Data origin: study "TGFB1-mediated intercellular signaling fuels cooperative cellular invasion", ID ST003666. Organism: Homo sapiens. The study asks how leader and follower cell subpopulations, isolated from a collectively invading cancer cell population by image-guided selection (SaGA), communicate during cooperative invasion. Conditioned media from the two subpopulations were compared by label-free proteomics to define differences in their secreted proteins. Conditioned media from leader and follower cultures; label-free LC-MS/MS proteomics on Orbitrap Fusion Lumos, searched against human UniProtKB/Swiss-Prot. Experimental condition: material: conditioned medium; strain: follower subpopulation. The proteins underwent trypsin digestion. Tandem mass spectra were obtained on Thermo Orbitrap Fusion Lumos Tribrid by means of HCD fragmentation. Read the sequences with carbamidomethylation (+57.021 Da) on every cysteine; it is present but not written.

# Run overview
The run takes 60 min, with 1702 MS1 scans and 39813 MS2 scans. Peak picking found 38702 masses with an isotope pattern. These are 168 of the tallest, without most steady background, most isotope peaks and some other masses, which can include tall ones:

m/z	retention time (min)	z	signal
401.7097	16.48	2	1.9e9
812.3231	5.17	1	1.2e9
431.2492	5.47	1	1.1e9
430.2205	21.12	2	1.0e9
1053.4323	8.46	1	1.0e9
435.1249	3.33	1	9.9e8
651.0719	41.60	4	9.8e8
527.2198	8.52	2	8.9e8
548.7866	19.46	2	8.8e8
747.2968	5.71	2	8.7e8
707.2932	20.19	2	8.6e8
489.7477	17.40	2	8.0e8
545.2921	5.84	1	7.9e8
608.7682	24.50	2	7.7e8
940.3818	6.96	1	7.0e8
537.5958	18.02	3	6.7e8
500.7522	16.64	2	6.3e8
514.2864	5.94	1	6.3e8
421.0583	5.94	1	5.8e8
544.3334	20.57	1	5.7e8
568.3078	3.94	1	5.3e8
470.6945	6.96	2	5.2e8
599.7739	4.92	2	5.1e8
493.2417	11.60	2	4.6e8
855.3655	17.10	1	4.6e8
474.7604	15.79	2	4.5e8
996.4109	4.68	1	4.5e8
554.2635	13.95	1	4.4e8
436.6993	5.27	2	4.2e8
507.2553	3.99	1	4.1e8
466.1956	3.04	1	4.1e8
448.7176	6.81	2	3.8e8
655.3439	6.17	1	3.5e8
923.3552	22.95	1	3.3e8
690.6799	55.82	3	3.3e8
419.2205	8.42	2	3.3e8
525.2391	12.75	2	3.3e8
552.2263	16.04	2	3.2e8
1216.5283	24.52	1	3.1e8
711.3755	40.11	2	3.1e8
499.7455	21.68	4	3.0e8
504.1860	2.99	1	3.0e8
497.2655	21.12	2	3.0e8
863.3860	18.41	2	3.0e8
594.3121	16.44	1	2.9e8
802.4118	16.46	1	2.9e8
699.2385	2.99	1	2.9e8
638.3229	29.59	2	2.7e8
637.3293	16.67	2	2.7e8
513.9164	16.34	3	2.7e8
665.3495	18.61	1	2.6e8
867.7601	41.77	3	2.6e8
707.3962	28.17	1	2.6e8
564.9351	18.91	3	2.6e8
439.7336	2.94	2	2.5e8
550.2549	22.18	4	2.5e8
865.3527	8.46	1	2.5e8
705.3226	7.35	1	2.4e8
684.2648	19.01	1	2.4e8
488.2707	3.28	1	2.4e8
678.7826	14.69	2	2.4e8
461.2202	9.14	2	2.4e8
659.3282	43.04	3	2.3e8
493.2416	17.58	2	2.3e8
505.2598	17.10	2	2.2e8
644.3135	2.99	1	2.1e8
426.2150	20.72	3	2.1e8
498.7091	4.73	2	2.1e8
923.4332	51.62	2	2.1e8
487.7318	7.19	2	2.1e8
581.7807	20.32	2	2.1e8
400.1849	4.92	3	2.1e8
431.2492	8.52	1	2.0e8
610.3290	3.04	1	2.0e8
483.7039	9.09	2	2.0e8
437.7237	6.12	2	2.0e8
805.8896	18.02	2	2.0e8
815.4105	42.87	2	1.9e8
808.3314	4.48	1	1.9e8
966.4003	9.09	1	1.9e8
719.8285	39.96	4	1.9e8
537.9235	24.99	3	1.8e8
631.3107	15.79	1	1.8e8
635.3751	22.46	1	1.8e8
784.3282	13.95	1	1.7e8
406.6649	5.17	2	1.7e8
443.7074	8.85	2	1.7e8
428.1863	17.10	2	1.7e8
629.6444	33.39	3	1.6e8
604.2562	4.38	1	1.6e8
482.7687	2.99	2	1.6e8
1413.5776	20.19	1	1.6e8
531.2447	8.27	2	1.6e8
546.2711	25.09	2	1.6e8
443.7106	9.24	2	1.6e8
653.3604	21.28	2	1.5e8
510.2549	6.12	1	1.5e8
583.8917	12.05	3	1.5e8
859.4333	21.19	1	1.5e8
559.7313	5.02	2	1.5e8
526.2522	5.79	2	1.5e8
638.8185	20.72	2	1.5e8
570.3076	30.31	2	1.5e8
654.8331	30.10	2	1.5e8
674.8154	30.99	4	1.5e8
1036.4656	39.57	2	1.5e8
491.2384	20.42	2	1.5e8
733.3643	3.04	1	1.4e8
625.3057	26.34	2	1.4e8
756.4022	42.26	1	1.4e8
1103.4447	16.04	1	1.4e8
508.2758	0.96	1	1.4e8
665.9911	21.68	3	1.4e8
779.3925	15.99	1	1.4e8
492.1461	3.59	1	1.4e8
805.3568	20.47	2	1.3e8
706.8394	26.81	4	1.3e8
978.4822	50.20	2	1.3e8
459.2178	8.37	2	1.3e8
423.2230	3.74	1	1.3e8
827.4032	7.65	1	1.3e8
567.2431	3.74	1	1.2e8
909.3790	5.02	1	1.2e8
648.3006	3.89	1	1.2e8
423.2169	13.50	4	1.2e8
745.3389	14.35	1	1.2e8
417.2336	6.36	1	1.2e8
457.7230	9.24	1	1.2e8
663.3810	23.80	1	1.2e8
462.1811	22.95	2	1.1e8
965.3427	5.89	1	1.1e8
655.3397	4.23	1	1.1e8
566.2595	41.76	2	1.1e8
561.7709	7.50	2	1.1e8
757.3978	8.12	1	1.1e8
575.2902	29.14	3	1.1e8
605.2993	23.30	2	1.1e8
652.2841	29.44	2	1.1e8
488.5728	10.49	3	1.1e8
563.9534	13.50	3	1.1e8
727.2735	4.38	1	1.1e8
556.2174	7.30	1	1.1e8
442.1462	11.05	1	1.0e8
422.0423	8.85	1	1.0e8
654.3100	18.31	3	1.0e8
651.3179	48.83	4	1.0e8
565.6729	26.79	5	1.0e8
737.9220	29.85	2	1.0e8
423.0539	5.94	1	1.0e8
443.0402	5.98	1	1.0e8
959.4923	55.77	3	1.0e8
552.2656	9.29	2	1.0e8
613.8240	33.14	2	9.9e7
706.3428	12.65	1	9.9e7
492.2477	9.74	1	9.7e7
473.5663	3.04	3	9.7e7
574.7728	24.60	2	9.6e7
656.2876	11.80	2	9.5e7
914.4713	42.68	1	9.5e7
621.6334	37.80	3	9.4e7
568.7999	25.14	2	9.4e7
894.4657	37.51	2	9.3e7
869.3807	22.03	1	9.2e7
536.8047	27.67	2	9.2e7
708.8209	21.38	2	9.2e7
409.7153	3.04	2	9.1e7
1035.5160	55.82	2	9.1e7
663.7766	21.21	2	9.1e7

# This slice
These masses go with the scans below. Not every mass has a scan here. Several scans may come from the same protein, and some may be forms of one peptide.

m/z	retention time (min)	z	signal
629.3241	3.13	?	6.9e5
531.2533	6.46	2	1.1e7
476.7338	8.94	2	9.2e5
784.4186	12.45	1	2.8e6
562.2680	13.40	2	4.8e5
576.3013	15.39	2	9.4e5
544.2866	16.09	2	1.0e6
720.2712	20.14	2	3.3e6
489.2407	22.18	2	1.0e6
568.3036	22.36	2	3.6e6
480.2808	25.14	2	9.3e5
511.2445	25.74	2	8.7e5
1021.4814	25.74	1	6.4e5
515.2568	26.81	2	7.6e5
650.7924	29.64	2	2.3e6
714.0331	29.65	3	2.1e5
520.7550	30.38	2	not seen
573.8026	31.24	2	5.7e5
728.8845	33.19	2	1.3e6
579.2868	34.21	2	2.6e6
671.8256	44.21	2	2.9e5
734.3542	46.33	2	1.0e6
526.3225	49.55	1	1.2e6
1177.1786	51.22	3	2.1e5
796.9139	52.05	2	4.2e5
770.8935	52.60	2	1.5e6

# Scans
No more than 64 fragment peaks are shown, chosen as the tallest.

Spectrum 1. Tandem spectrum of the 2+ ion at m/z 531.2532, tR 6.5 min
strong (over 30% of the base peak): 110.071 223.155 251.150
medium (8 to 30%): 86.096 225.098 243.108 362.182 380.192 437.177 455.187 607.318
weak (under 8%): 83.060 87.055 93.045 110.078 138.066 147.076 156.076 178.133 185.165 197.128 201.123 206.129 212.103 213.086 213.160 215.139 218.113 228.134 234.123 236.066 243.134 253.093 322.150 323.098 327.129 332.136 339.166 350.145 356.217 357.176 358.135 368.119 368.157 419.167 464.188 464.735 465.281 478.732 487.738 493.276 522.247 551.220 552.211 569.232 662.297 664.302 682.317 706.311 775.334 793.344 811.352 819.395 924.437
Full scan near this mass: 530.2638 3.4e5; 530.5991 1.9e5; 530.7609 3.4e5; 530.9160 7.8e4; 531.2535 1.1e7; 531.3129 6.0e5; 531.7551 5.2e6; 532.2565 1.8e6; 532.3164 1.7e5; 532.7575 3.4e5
Proposed peptides: {"HLEINPDHS": "confident"}
Source protein: Heat shock protein HSP 90-alpha (HSP90AA1, P07900) (or a close relative)
Ion assignments: 110.07 immonium H; 223.16 a2; 251.15 b2; 243.11 y2; 455.19 y4; 362.18 b3-H2O; 225.10 y2-H2O; 437.18 y4-H2O; 607.32 b5; 380.19 b3; 86.10 immonium L/I; 350.15 PDH internal; 493.28 b4; 819.40 b7; 569.23 y5; 243.13 LE internal; 811.35 y7; 793.34 y7-H2O; 215.14 LE-CO internal; 213.09 PD internal; 478.73 b8++; 358.14 y3; 253.09 DH internal; 682.32 y6; 339.17 EIN-H2O internal; 924.44 y8; 551.22 y5-H2O; 327.13 NPD internal; 465.28 a4; 357.18 EIN internal; 228.13 IN internal; 522.25 parent-H2O++; 212.10 NP internal; 464.19 NPDH internal; 356.22 LEI internal; 87.06 immonium N; 664.30 y6-H2O

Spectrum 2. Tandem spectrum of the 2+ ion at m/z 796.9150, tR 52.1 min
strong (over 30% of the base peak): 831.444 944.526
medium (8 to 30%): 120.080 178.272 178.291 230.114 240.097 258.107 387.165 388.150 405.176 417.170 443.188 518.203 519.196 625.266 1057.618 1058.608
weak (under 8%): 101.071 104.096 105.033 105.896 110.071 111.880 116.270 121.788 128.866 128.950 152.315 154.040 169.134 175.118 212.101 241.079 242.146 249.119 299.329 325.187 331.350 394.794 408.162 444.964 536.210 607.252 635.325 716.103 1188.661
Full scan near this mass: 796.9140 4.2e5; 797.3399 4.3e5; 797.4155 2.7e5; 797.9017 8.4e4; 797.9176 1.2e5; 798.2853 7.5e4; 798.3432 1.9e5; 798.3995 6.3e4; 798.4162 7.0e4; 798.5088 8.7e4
Proposed peptides: {"QEFMILPVGAANFR": "confident"}
Source protein: Alpha-enolase (ENO1, P06733)
Ion assignments: 831.44 y8; 944.53 y9; 388.15 b3-NH3; 405.18 b3; 120.08 immonium F; 258.11 b2; 1057.62 y10; 518.20 b4-H2O; 387.17 b3-H2O; 230.11 a2; 240.10 b2-H2O; 519.20 b4-NH3; 1188.66 y11; 635.33 y6; 325.19 PVGA internal; 536.21 b4; 241.08 b2-NH3; 175.12 y1; 101.07 a1

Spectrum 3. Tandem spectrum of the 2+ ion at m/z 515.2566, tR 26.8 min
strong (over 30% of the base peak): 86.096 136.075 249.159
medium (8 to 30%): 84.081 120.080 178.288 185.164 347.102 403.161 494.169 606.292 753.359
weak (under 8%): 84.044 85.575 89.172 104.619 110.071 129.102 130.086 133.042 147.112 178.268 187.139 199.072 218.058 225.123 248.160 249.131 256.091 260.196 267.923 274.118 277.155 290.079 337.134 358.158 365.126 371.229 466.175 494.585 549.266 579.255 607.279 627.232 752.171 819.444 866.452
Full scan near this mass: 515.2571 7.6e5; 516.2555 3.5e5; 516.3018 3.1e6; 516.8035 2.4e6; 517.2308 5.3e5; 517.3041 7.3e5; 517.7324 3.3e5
Proposed peptides: {"YLFGCELK": "confident"}
Source protein: Nucleophosmin (NPM1, P06748)
Ion assignments: 136.08 immonium Y; 249.16 a2; 86.10 immonium L/I; 753.36 y6; 120.08 immonium F; 606.29 y5; 494.17 FGCE internal; 84.08 immonium K-NH3; 347.10 GCE internal; 403.16 CEL internal; 129.10 y1-H2O; 260.20 y2; 365.13 FGC internal; 290.08 CE internal; 277.16 b2; 147.11 y1; 371.23 y3-H2O; 218.06 GC internal; 549.27 y4; 130.09 y1-NH3; 133.04 immonium C(cam); 866.45 y7; 84.04 immonium E-H2O

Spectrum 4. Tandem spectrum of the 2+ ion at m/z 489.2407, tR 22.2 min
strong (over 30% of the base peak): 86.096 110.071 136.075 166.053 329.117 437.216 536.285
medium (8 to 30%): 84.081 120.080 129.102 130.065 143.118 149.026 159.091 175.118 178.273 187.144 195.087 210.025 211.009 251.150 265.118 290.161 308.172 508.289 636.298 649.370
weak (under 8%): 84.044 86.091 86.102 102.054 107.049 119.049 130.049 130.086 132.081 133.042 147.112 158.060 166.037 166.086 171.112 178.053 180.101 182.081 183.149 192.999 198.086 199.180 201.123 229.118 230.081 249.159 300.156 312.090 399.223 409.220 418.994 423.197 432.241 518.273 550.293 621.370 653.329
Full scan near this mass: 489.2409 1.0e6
Proposed peptides: {"HGLEVIYM(ox)": "confident"}
Source protein: Heat shock protein HSP 90-alpha (HSP90AA1, P07900) (or a close relative)
Ion assignments: 166.05 y1; 136.08 immonium Y; 86.10 immonium L/I; 110.07 immonium H; 536.29 b5; 437.22 b4; 329.12 y2; 265.12 y2-CH4SO; 195.09 b2; 508.29 a5; 649.37 b6; 308.17 b3; 290.16 b3-H2O; 143.12 GL-CO internal; 84.04 immonium E-H2O; 300.16 GLE internal; 102.05 immonium E; 518.27 b5-H2O; 409.22 a4; 201.12 EV-CO internal; 621.37 a6; 171.11 GL internal; 229.12 EV internal; 399.22 GLEV internal

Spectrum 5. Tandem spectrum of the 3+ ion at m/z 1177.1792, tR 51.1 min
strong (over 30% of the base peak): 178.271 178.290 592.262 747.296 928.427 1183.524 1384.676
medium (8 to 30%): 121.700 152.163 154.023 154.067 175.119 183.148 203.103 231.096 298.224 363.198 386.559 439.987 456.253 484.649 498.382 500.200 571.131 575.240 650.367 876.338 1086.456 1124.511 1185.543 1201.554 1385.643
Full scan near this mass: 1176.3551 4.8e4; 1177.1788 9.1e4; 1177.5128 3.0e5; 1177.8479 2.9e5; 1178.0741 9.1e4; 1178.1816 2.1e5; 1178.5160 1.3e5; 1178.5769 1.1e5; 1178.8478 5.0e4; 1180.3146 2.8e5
Proposed peptides: {"LGLGIDEDDPTADDTSAAVTEEMPPLEGDDD(-h2o)TSR": "doubtful", "LGLGIDEDDPTADDTSAAVTEEMPPLEGDD(-h2o)DTSR": "doubtful"}
Source protein: Heat shock protein HSP 90-alpha (HSP90AA1, P07900), if the peptide is right
Ion assignments (best match): 1183.52 y11; 747.30 y7; 592.26 y11++; 928.43 b9; 363.20 y3; 500.20 PTADD internal; 1086.46 y10; 575.24 y5; 876.34 y8; 175.12 y1

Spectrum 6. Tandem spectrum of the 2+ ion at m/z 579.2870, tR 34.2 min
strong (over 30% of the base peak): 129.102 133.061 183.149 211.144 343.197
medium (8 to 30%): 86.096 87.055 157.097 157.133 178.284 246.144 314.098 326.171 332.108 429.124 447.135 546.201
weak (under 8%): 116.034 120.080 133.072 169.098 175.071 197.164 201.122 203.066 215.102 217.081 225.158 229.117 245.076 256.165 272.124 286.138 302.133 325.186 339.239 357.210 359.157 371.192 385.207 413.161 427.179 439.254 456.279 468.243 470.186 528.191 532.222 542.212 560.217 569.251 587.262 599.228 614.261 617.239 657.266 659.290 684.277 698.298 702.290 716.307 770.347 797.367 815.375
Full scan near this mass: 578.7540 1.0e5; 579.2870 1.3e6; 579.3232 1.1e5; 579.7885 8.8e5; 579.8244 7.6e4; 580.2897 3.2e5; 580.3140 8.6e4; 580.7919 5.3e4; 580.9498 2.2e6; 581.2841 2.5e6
Proposed peptides: {"GVVDSEDLPLN": "leaning", "GVVDSEDIPLN": "doubtful"}
Source protein: Heat shock protein HSP 90-alpha (HSP90AA1, P07900) (or a close relative)
Ion assignments (best match): 133.06 y1; 343.20 y3; 183.15 LP-CO internal; 211.14 LP internal; 129.10 a2; 86.10 immonium L/I; 447.14 DSED internal; 246.14 y2; 332.11 DSE internal; 326.17 y3-NH3; 157.10 b2; 87.06 immonium N; 314.10 DSE-H2O internal; 702.29 b7; 229.12 y2-NH3; 215.10 VD internal; 245.08 ED internal; 815.38 b8; 684.28 b7-H2O; 456.28 y4; 256.17 b3; 203.07 DS internal; 217.08 SE internal; 439.25 y4-NH3; 325.19 y3-H2O; 371.19 b4; 587.26 b6; 116.03 y1-NH3; 175.07 DS-CO internal; 302.13 VDS internal; 770.35 y7-NH3; 797.37 b8-H2O; 569.25 b6-H2O

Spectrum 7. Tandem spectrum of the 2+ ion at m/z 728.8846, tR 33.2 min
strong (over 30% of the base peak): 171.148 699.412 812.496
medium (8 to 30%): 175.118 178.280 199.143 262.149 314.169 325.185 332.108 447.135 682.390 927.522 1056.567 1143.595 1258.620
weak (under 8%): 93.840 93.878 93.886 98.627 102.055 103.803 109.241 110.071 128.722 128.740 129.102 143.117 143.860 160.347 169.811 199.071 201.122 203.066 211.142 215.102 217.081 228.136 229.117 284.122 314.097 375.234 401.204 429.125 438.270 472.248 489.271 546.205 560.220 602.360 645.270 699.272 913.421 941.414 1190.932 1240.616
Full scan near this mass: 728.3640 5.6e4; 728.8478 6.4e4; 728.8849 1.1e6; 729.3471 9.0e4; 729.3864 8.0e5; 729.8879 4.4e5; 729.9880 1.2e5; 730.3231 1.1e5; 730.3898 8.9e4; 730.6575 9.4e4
Proposed peptides: {"VVDSEDLPLNISR": "leaning", "VVDSEDIPLNLSR": "doubtful"}
Source protein: Heat shock protein HSP 90-alpha (HSP90AA1, P07900) (or a close relative)
Ion assignments (best match): 699.41 y6; 171.15 a2; 812.50 y7; 927.52 y8; 1258.62 y11; 199.14 b2; 1143.60 y10; 1056.57 y9; 447.14 DSED internal; 175.12 y1; 682.39 y6-NH3; 332.11 DSE internal; 262.15 y2; 325.19 PLN internal; 314.17 b3; 438.27 LPLN internal; 314.10 DSE-H2O internal; 203.07 DS internal; 489.27 y4; 217.08 SE internal; 602.36 y5; 472.25 y4-NH3; 201.12 IS internal; 215.10 VD internal; 401.20 b4; 211.14 LP internal; 1240.62 y11-H2O; 645.27 b6; 229.12 DL internal; 375.23 y3; 199.07 SE-H2O internal; 102.06 immonium E

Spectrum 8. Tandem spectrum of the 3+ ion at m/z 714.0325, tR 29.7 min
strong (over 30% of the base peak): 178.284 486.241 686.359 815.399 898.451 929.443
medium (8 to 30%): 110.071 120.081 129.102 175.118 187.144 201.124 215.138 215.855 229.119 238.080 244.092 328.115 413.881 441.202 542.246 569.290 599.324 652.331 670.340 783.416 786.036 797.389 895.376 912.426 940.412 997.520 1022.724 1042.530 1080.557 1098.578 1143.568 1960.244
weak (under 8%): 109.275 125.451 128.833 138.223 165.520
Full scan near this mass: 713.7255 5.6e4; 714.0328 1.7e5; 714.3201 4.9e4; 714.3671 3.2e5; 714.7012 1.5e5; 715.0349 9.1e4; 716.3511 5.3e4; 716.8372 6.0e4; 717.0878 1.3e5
Proposed peptides: {"KPDDITIDVTINESISHSR": "confident"}
Source protein: Interleukin-1 receptor accessory protein (IL1RAP, Q9NPH3)
Ion assignments: 929.44 y8; 898.45 b8; 686.36 y6; 486.24 y4; 815.40 y7; 599.32 y5; 1080.56 b10-H2O; 569.29 b5; 670.34 b6; 997.52 b9; 652.33 b6-H2O; 1042.53 y9; 912.43 y8-NH3; 783.42 b7; 1143.57 y10; 1098.58 b10; 328.12 PDD internal; 797.39 y7-H2O; 229.12 DI internal; 201.12 VT internal; 187.14 IT-CO internal; 175.12 y1; 110.07 immonium H; 542.25 PDDIT internal; 215.14 IT internal; 244.09 NE internal

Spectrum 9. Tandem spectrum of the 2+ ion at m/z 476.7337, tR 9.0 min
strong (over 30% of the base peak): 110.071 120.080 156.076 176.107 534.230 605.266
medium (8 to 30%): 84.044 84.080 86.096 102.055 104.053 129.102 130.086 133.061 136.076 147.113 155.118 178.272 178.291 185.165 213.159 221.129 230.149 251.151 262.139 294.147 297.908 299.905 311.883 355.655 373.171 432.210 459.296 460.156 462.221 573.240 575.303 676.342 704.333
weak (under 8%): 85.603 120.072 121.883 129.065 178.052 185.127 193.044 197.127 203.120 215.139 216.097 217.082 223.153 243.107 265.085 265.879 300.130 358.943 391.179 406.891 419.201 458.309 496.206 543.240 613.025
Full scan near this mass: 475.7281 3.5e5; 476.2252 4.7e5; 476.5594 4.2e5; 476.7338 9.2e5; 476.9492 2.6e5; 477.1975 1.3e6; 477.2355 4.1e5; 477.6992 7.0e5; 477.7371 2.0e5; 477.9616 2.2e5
Proposed peptides: {"FTELAEDK": "fairly confident"}
Source protein: Heat shock protein HSP 90-alpha (HSP90AA1, P07900)
Ion assignments: 120.08 immonium F; 86.10 immonium L/I; 129.10 y1-H2O; 84.04 immonium E-H2O; 262.14 y2; 221.13 a2; 373.17 y3-H2O; 147.11 y1; 84.08 immonium K-NH3; 462.22 y4; 575.30 y5; 130.09 y1-NH3; 102.06 immonium E; 391.18 y3

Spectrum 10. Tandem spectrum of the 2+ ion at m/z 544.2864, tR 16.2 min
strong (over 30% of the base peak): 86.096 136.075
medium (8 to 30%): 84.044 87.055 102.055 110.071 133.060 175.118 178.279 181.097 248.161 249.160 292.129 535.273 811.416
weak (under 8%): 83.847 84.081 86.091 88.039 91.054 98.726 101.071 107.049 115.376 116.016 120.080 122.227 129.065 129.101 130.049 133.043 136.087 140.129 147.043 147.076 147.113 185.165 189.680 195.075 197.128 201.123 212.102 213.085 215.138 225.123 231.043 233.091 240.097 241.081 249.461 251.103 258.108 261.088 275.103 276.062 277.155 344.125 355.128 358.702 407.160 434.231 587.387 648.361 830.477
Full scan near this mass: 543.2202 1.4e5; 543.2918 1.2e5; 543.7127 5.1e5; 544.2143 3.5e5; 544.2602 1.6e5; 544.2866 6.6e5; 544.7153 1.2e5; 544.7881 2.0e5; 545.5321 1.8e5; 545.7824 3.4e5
Proposed peptides: {"IYYITGETK": "fairly confident"}
Source protein: Heat shock protein HSP 90-alpha (HSP90AA1, P07900) (or a close relative)
Ion assignments: 136.08 immonium Y; 86.10 immonium L/I; 249.16 a2; 535.27 y5; 84.04 immonium E-H2O; 248.16 y2; 811.42 y7; 102.06 immonium E; 277.16 b2; 648.36 y6; 129.10 y1-H2O; 84.08 immonium K-NH3; 197.13 IT-H2O internal; 215.14 IT internal; 434.23 y4; 147.11 y1

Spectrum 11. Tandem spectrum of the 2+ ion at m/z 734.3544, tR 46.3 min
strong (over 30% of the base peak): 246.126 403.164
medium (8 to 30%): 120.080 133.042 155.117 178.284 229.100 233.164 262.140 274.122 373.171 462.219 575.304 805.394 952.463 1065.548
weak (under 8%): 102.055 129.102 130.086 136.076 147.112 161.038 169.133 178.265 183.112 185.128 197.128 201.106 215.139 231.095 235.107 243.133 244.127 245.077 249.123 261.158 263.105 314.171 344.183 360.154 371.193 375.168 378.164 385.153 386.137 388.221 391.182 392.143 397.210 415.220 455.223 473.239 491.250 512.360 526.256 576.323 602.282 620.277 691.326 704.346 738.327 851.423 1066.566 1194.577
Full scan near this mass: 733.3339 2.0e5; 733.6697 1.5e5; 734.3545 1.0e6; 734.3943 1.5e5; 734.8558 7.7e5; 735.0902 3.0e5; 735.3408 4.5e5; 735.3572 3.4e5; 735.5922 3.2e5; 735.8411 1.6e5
Relative to scan 9, the neutral mass is about 515.24 Da heavier. The peaks in common include that scan's y1, y2, y3, y4 and y5.
Proposed peptides: {"CLELFTELAEDK": "confident"}
Source protein: Heat shock protein HSP 90-alpha (HSP90AA1, P07900)
Ion assignments: 246.13 a2; 403.16 b3; 274.12 b2; 120.08 immonium F; 462.22 y4; 575.30 y5; 952.46 y8; 805.39 y7; 133.04 a1; 262.14 y2; 373.17 y3-H2O; 233.16 LF-CO internal; 1065.55 y9; 147.11 y1; 391.18 y3; 243.13 LE internal; 704.35 y6; 129.10 y1-H2O; 261.16 LF internal; 491.25 ELFT internal; 344.18 TEL internal; 360.15 FTE-H2O internal; 130.09 y1-NH3; 215.14 LE-CO internal; 415.22 TELA internal; 378.16 FTE internal; 385.15 b3-H2O; 245.08 ED internal; 314.17 ELA internal; 102.06 immonium E; 244.13 y2-H2O; 185.13 LA internal; 249.12 FT internal; 375.17 a3

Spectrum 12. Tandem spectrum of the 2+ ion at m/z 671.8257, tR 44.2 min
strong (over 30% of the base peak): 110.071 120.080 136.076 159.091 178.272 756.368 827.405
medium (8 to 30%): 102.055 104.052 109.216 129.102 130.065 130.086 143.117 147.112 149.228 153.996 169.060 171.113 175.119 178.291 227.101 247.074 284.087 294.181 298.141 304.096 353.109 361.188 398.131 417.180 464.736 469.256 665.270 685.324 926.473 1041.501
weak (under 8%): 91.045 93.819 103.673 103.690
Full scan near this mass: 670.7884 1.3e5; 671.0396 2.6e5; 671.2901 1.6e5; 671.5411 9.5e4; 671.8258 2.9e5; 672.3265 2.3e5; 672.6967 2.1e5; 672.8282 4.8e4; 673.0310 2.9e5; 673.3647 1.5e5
Proposed peptides: {"IGMDVAASEFFR": "confident"}
Source protein: Alpha-enolase (ENO1, P06733)
Ion assignments: 827.41 y7; 756.37 y6; 120.08 immonium F; 926.47 y8; 175.12 y1; 1041.50 y9; 685.32 y5; 304.10 GMD internal; 417.18 b4; 104.05 immonium M; 171.11 b2; 469.26 y3; 247.07 MD internal; 102.06 immonium E; 143.12 a2

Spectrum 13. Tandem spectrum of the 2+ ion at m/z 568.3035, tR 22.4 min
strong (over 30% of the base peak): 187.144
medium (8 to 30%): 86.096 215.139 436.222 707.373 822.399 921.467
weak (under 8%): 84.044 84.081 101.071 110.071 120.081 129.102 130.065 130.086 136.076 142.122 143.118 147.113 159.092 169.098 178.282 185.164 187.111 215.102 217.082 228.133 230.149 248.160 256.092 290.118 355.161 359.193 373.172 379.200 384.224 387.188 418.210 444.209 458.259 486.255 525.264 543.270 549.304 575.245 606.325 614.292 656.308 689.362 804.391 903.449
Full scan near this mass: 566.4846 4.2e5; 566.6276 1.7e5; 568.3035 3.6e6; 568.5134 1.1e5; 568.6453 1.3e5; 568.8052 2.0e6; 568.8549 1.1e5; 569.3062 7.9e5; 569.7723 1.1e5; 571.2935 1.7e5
Proposed peptides: {"TIVDTGIGMTK": "tentative", "TLVDTGIGMTK": "tentative"}
Source protein: Heat shock protein HSP 90-alpha (HSP90AA1, P07900) (or a close relative)
Ion assignments (best match): 187.14 a2; 215.14 b2; 436.22 y4; 86.10 immonium L/I; 707.37 y7; 921.47 y9; 822.40 y8; 248.16 y2; 606.33 y6; 379.20 y3; 147.11 y1; 549.30 y5; 129.10 y1-H2O; 84.08 immonium K-NH3; 215.10 VD internal; 804.39 y8-H2O; 230.15 y2-H2O; 373.17 VDTG internal; 130.09 y1-NH3; 903.45 y9-H2O; 689.36 y7-H2O; 418.21 y4-H2O; 290.12 GMT internal; 387.19 DTGI internal; 228.13 GIG internal; 217.08 DT internal

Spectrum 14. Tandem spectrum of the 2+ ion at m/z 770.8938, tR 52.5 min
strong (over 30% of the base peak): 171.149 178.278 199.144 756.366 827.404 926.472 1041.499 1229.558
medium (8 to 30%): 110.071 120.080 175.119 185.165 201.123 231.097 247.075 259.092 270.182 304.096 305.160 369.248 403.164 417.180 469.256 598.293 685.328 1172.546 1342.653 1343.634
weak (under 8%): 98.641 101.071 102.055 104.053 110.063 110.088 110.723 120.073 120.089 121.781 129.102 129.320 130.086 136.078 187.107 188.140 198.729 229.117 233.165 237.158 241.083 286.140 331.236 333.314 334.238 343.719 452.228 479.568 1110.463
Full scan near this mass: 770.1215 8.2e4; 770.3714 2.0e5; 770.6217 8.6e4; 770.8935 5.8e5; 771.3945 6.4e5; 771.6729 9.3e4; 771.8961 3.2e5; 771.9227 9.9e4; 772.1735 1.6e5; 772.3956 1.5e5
Compared with scan 12, the neutral mass is about 198.14 Da heavier. Shared peaks include scan 12's y1, y3, y5, y6, y7, y8 and y9. Shifted by that mass: scan 12's b2 to 369.25 (b4 here).
Proposed peptides: {"VVIGMDVAASEFFR": "confident"}
Source protein: Alpha-enolase (ENO1, P06733)
Ion assignments: 827.40 y7; 171.15 a2; 199.14 b2; 1229.56 y11; 926.47 y8; 1041.50 y9; 756.37 y6; 175.12 y1; 120.08 immonium F; 417.18 IGMD internal; 469.26 y3; 1342.65 y12; 685.33 y5; 304.10 GMD internal; 1172.55 y10; 270.18 VIG internal; 369.25 b4; 403.16 GMDV internal; 247.08 MD internal; 305.16 y2-NH3; 598.29 y4; 452.23 y3-NH3; 286.14 DVA internal; 104.05 immonium M; 102.06 immonium E

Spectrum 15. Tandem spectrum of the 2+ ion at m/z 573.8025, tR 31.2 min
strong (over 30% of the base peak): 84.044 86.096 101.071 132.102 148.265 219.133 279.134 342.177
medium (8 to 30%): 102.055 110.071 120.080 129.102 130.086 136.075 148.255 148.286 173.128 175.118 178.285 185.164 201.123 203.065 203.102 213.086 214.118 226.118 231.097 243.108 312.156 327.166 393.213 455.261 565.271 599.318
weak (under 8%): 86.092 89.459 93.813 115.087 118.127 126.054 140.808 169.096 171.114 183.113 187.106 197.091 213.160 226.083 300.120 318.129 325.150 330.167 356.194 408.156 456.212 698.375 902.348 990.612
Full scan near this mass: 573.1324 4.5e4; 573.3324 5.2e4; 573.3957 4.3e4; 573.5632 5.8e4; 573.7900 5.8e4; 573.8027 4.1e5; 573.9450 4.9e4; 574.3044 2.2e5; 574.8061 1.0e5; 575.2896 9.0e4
Proposed peptides: {"VNQIGSVTESI": "tentative", "VNQIGSVTESL": "tentative"}
Source protein: Alpha-enolase (ENO1, P06733) (or a close relative)
Ion assignments (best match): 86.10 immonium L/I; 219.13 y2; 342.18 b3; 132.10 y1; 101.07 immonium Q; 84.04 immonium E-H2O; 102.06 immonium E; 201.12 y2-H2O; 214.12 b2; 455.26 b4; 599.32 b6; 356.19 NQI internal; 325.15 b3-NH3; 300.12 TES-H2O internal; 330.17 y3-H2O; 318.13 TES internal; 197.09 b2-NH3

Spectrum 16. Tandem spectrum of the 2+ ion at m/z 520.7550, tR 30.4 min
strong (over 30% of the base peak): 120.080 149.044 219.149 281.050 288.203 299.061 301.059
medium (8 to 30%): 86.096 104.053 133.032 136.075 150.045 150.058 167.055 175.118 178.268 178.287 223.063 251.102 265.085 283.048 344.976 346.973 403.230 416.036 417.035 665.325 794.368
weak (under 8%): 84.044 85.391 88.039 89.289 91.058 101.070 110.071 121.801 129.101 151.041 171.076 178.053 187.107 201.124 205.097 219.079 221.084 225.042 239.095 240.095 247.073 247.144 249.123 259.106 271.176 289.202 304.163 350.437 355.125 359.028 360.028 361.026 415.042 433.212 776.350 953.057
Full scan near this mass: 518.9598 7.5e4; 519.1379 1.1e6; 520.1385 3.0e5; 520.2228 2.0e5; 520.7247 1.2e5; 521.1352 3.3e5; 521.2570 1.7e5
Proposed peptides: {"FVEFDDLR": "confident"}
Source protein: Serine/arginine-rich splicing factor 4 (SRSF4, Q08170)
Ion assignments: 120.08 immonium F; 219.15 a2; 288.20 y2; 794.37 y6; 86.10 immonium L/I; 175.12 y1; 665.33 y5; 403.23 y3; 776.35 y6-H2O; 247.14 b2; 271.18 y2-NH3; 88.04 immonium D; 84.04 immonium E-H2O

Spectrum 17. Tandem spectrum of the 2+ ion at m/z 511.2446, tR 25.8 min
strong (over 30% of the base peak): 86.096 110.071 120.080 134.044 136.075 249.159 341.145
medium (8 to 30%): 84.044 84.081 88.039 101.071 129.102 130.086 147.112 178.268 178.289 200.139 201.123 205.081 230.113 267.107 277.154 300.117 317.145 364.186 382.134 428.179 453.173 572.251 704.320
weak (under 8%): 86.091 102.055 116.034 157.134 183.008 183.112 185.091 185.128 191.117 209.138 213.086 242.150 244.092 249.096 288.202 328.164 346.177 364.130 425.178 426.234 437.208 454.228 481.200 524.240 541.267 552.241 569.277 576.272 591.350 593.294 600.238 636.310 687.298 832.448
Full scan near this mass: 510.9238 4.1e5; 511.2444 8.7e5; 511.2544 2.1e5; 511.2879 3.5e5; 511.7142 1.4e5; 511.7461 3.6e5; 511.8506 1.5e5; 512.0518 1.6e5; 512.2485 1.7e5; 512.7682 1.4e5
Proposed peptides: {"YISPDQLAD": "fairly confident"}
Source protein: Alpha-enolase (ENO1, P06733)
Ion assignments: 86.10 immonium L/I; 341.15 PDQ internal; 136.08 immonium Y; 249.16 a2; 134.04 y1; 205.08 y2; 84.04 immonium Q-NH3; 428.18 SPDQ internal; 300.12 SPD internal; 277.15 b2; 88.04 immonium D; 101.07 immonium Q; 704.32 b6; 364.19 b3; 346.18 b3-H2O; 116.03 y1-H2O; 454.23 PDQL internal; 687.30 b6-NH3

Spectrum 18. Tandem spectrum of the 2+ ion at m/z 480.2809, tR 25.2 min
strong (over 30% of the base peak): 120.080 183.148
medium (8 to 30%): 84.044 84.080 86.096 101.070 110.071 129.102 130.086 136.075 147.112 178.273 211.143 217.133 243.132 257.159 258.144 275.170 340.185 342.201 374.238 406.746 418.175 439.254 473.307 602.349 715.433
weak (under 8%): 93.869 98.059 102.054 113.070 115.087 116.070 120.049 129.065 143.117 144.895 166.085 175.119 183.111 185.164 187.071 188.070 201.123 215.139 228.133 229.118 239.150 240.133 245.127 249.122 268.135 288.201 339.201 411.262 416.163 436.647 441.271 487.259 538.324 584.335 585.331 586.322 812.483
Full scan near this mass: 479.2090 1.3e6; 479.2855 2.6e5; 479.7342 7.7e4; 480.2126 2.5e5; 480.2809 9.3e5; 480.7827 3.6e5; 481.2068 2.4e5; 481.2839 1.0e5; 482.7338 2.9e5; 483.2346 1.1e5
Proposed peptides: {"FPLEVVQK": "confident"}
Source protein: Interleukin-1 receptor accessory protein (IL1RAP, Q9NPH3)
Ion assignments: 120.08 immonium F; 183.15 PL-CO internal; 86.10 immonium L/I; 406.75 y7++; 129.10 y1-H2O; 439.25 PLEV internal; 602.35 y5; 340.19 PLE internal; 715.43 y6; 84.04 immonium E-H2O; 211.14 PL internal; 258.14 y2-NH3; 147.11 y1; 275.17 y2; 374.24 y3; 130.09 y1-NH3; 84.08 immonium K-NH3; 243.13 LE internal; 342.20 LEV internal; 217.13 a2; 101.07 immonium Q; 257.16 y2-H2O; 473.31 y4; 228.13 VQ internal; 245.13 b2; 538.32 PLEVV internal; 229.12 EV internal; 201.12 EV-CO internal; 584.34 y5-H2O; 102.05 immonium E; 215.14 LE-CO internal; 812.48 y7; 441.27 LEVV internal; 586.32 b5

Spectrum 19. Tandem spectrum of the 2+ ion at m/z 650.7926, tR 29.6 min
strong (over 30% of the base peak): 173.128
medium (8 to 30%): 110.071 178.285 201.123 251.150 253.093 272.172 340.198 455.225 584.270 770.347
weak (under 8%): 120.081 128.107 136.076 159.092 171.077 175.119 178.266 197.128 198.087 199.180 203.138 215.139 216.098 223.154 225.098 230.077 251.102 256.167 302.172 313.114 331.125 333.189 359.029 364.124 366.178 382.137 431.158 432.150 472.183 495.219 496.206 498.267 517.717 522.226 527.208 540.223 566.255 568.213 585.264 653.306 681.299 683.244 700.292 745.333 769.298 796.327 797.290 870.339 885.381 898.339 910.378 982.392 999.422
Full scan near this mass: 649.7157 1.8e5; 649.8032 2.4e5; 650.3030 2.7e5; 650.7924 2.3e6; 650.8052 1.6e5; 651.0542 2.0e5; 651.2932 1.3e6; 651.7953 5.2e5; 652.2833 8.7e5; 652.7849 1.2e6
Proposed peptides: {"SLTNDWEDHLA": "confident"}
Source protein: Heat shock protein HSP 90-alpha (HSP90AA1, P07900) (or a close relative)
Ion assignments: 173.13 a2; 201.12 b2; 110.07 immonium H; 340.20 y3; 253.09 DH internal; 455.23 y4; 251.15 HL internal; 770.35 y6; 584.27 y5; 366.18 DHL internal; 382.14 EDH internal; 885.38 y7; 331.13 TND internal; 999.42 y8; 159.09 immonium W; 216.10 TN internal; 568.21 WEDH internal; 223.15 HL-CO internal; 302.17 b3; 364.12 EDH-H2O internal; 566.26 y5-H2O; 215.14 LT internal; 431.16 DWE internal; 495.22 EDHL internal; 230.08 ND internal; 700.29 b6-NH3; 225.10 DH-CO internal; 197.13 LT-H2O internal; 982.39 y8-NH3; 198.09 TN-H2O internal; 313.11 TND-H2O internal; 203.14 y2

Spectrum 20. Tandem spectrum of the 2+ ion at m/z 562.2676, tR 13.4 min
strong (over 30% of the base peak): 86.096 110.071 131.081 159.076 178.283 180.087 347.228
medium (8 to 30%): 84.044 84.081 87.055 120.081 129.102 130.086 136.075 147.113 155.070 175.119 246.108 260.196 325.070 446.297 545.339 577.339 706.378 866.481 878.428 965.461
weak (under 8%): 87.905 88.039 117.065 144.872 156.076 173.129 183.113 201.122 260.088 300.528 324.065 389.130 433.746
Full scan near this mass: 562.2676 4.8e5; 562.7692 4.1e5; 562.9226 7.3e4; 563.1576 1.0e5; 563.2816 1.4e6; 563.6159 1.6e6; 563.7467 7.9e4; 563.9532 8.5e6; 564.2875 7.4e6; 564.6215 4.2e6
Proposed peptides: {"SASGDEMVSLK": "confident"}
Source protein: Heat shock protein HSP 90-alpha (HSP90AA1, P07900)
Ion assignments: 131.08 a2; 86.10 immonium L/I; 159.08 b2; 347.23 y3; 147.11 y1; 129.10 y1-H2O; 965.46 y9; 577.34 y5; 130.09 y1-NH3; 446.30 y4; 84.08 immonium K-NH3; 878.43 y8; 84.04 immonium E-H2O; 260.20 y2; 706.38 y6; 246.11 b3; 260.09 SGD internal; 201.12 SL internal; 183.11 SL-H2O internal; 88.04 immonium D; 173.13 SL-CO internal; 389.13 SGDE internal

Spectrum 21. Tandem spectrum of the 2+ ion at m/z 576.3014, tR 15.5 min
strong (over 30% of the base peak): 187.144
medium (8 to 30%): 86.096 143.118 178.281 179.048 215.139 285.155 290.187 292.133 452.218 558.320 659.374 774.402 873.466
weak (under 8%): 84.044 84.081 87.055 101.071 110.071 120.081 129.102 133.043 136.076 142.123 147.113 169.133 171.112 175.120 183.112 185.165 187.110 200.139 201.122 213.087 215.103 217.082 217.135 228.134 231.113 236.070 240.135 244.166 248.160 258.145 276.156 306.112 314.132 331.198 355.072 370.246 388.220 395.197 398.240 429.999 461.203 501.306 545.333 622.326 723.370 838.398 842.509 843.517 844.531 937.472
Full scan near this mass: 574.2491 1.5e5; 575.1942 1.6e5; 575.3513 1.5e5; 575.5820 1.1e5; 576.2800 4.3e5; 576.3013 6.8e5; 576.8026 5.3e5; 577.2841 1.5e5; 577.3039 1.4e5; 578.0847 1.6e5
Proposed peptides: {"TIVDTGIGM(ox)TK": "tentative", "TLVDTGIGM(ox)TK": "tentative"}
Source protein: Heat shock protein HSP 90-alpha (HSP90AA1, P07900) (or a close relative)
Ion assignments (best match): 187.14 a2; 215.14 b2; 452.22 y4; 86.10 immonium L/I; 873.47 y9-CH4SO; 143.12 GI-CO internal; 774.40 y8-CH4SO; 659.37 y7-CH4SO; 388.22 y4-CH4SO; 723.37 y7; 622.33 y6; 838.40 y8; 937.47 y9; 171.11 GI internal; 228.13 GIG internal; 147.11 y1; 129.10 y1-H2O; 215.10 VD internal; 501.31 y5-CH4SO; 331.20 y3-CH4SO; 395.20 y3; 248.16 y2; 84.08 immonium K-NH3; 217.08 DT internal; 306.11 GM(ox)T internal

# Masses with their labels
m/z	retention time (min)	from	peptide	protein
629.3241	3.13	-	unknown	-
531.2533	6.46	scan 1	HLEINPDHS	HSP90AA1 (or a close relative)
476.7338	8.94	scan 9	FTELAEDK	HSP90AA1
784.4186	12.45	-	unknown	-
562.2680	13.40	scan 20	SASGDEMVSLK	HSP90AA1
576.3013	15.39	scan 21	TIVDTGIGM(ox)TK (I or L uncertain)	HSP90AA1 (or a close relative)
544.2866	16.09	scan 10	IYYITGETK	HSP90AA1 (or a close relative)
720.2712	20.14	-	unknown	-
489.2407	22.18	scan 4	HGLEVIYM(ox)	HSP90AA1 (or a close relative)
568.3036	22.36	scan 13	TIVDTGIGMTK (I or L uncertain)	HSP90AA1 (or a close relative)
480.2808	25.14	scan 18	FPLEVVQK	IL1RAP
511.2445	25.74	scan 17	YISPDQLAD	ENO1
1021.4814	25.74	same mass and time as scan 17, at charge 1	YISPDQLAD	ENO1
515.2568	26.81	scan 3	YLFGCELK	NPM1
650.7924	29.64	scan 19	SLTNDWEDHLA	HSP90AA1 (or a close relative)
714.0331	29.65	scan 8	KPDDITIDVTINESISHSR	IL1RAP
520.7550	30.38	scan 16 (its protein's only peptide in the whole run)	FVEFDDLR	SRSF4 (rests on one peptide)
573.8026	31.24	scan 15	VNQIGSVTESI (I or L uncertain)	ENO1 (or a close relative)
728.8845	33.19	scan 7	VVDSEDLPLNISR (I or L uncertain)	HSP90AA1 (or a close relative)
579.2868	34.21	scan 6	GVVDSEDLPLN (I or L uncertain)	HSP90AA1 (or a close relative)
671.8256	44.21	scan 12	IGMDVAASEFFR	ENO1
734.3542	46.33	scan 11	CLELFTELAEDK	HSP90AA1
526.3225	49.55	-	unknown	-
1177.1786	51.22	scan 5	LGLGIDEDDPTADDTSAAVTEEMPPLEGDDD(-h2o)TSR (only a guess)	HSP90AA1, if the peptide is right
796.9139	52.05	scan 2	QEFMILPVGAANFR	ENO1
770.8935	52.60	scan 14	VVIGMDVAASEFFR	ENO1

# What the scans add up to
- Scans 1, 4, 6, 7, 9, 10, 11, 13, 19, 20 and 21: 10 peptides of Heat shock protein HSP 90-alpha (HSP90AA1, P07900). These scans cover residues 90-100, 315-325, 387-400, 420-431, 468-478, 491-499, 514-521 and 633-641 of its 732 residues. 7 of the peptides could also come from a close relative. Scan 5 may belong here too.
- Scans 2, 12, 14, 15 and 17: 5 peptides of Alpha-enolase (ENO1, P06733). These scans cover residues 166-179, 240-253, 270-278 and 344-354 of its 434 residues. 1 of the peptides could also come from a close relative.
- Scans 8 and 18: 2 peptides of Interleukin-1 receptor accessory protein (IL1RAP, Q9NPH3). These scans cover residues 127-134 and 288-306 of its 570 residues.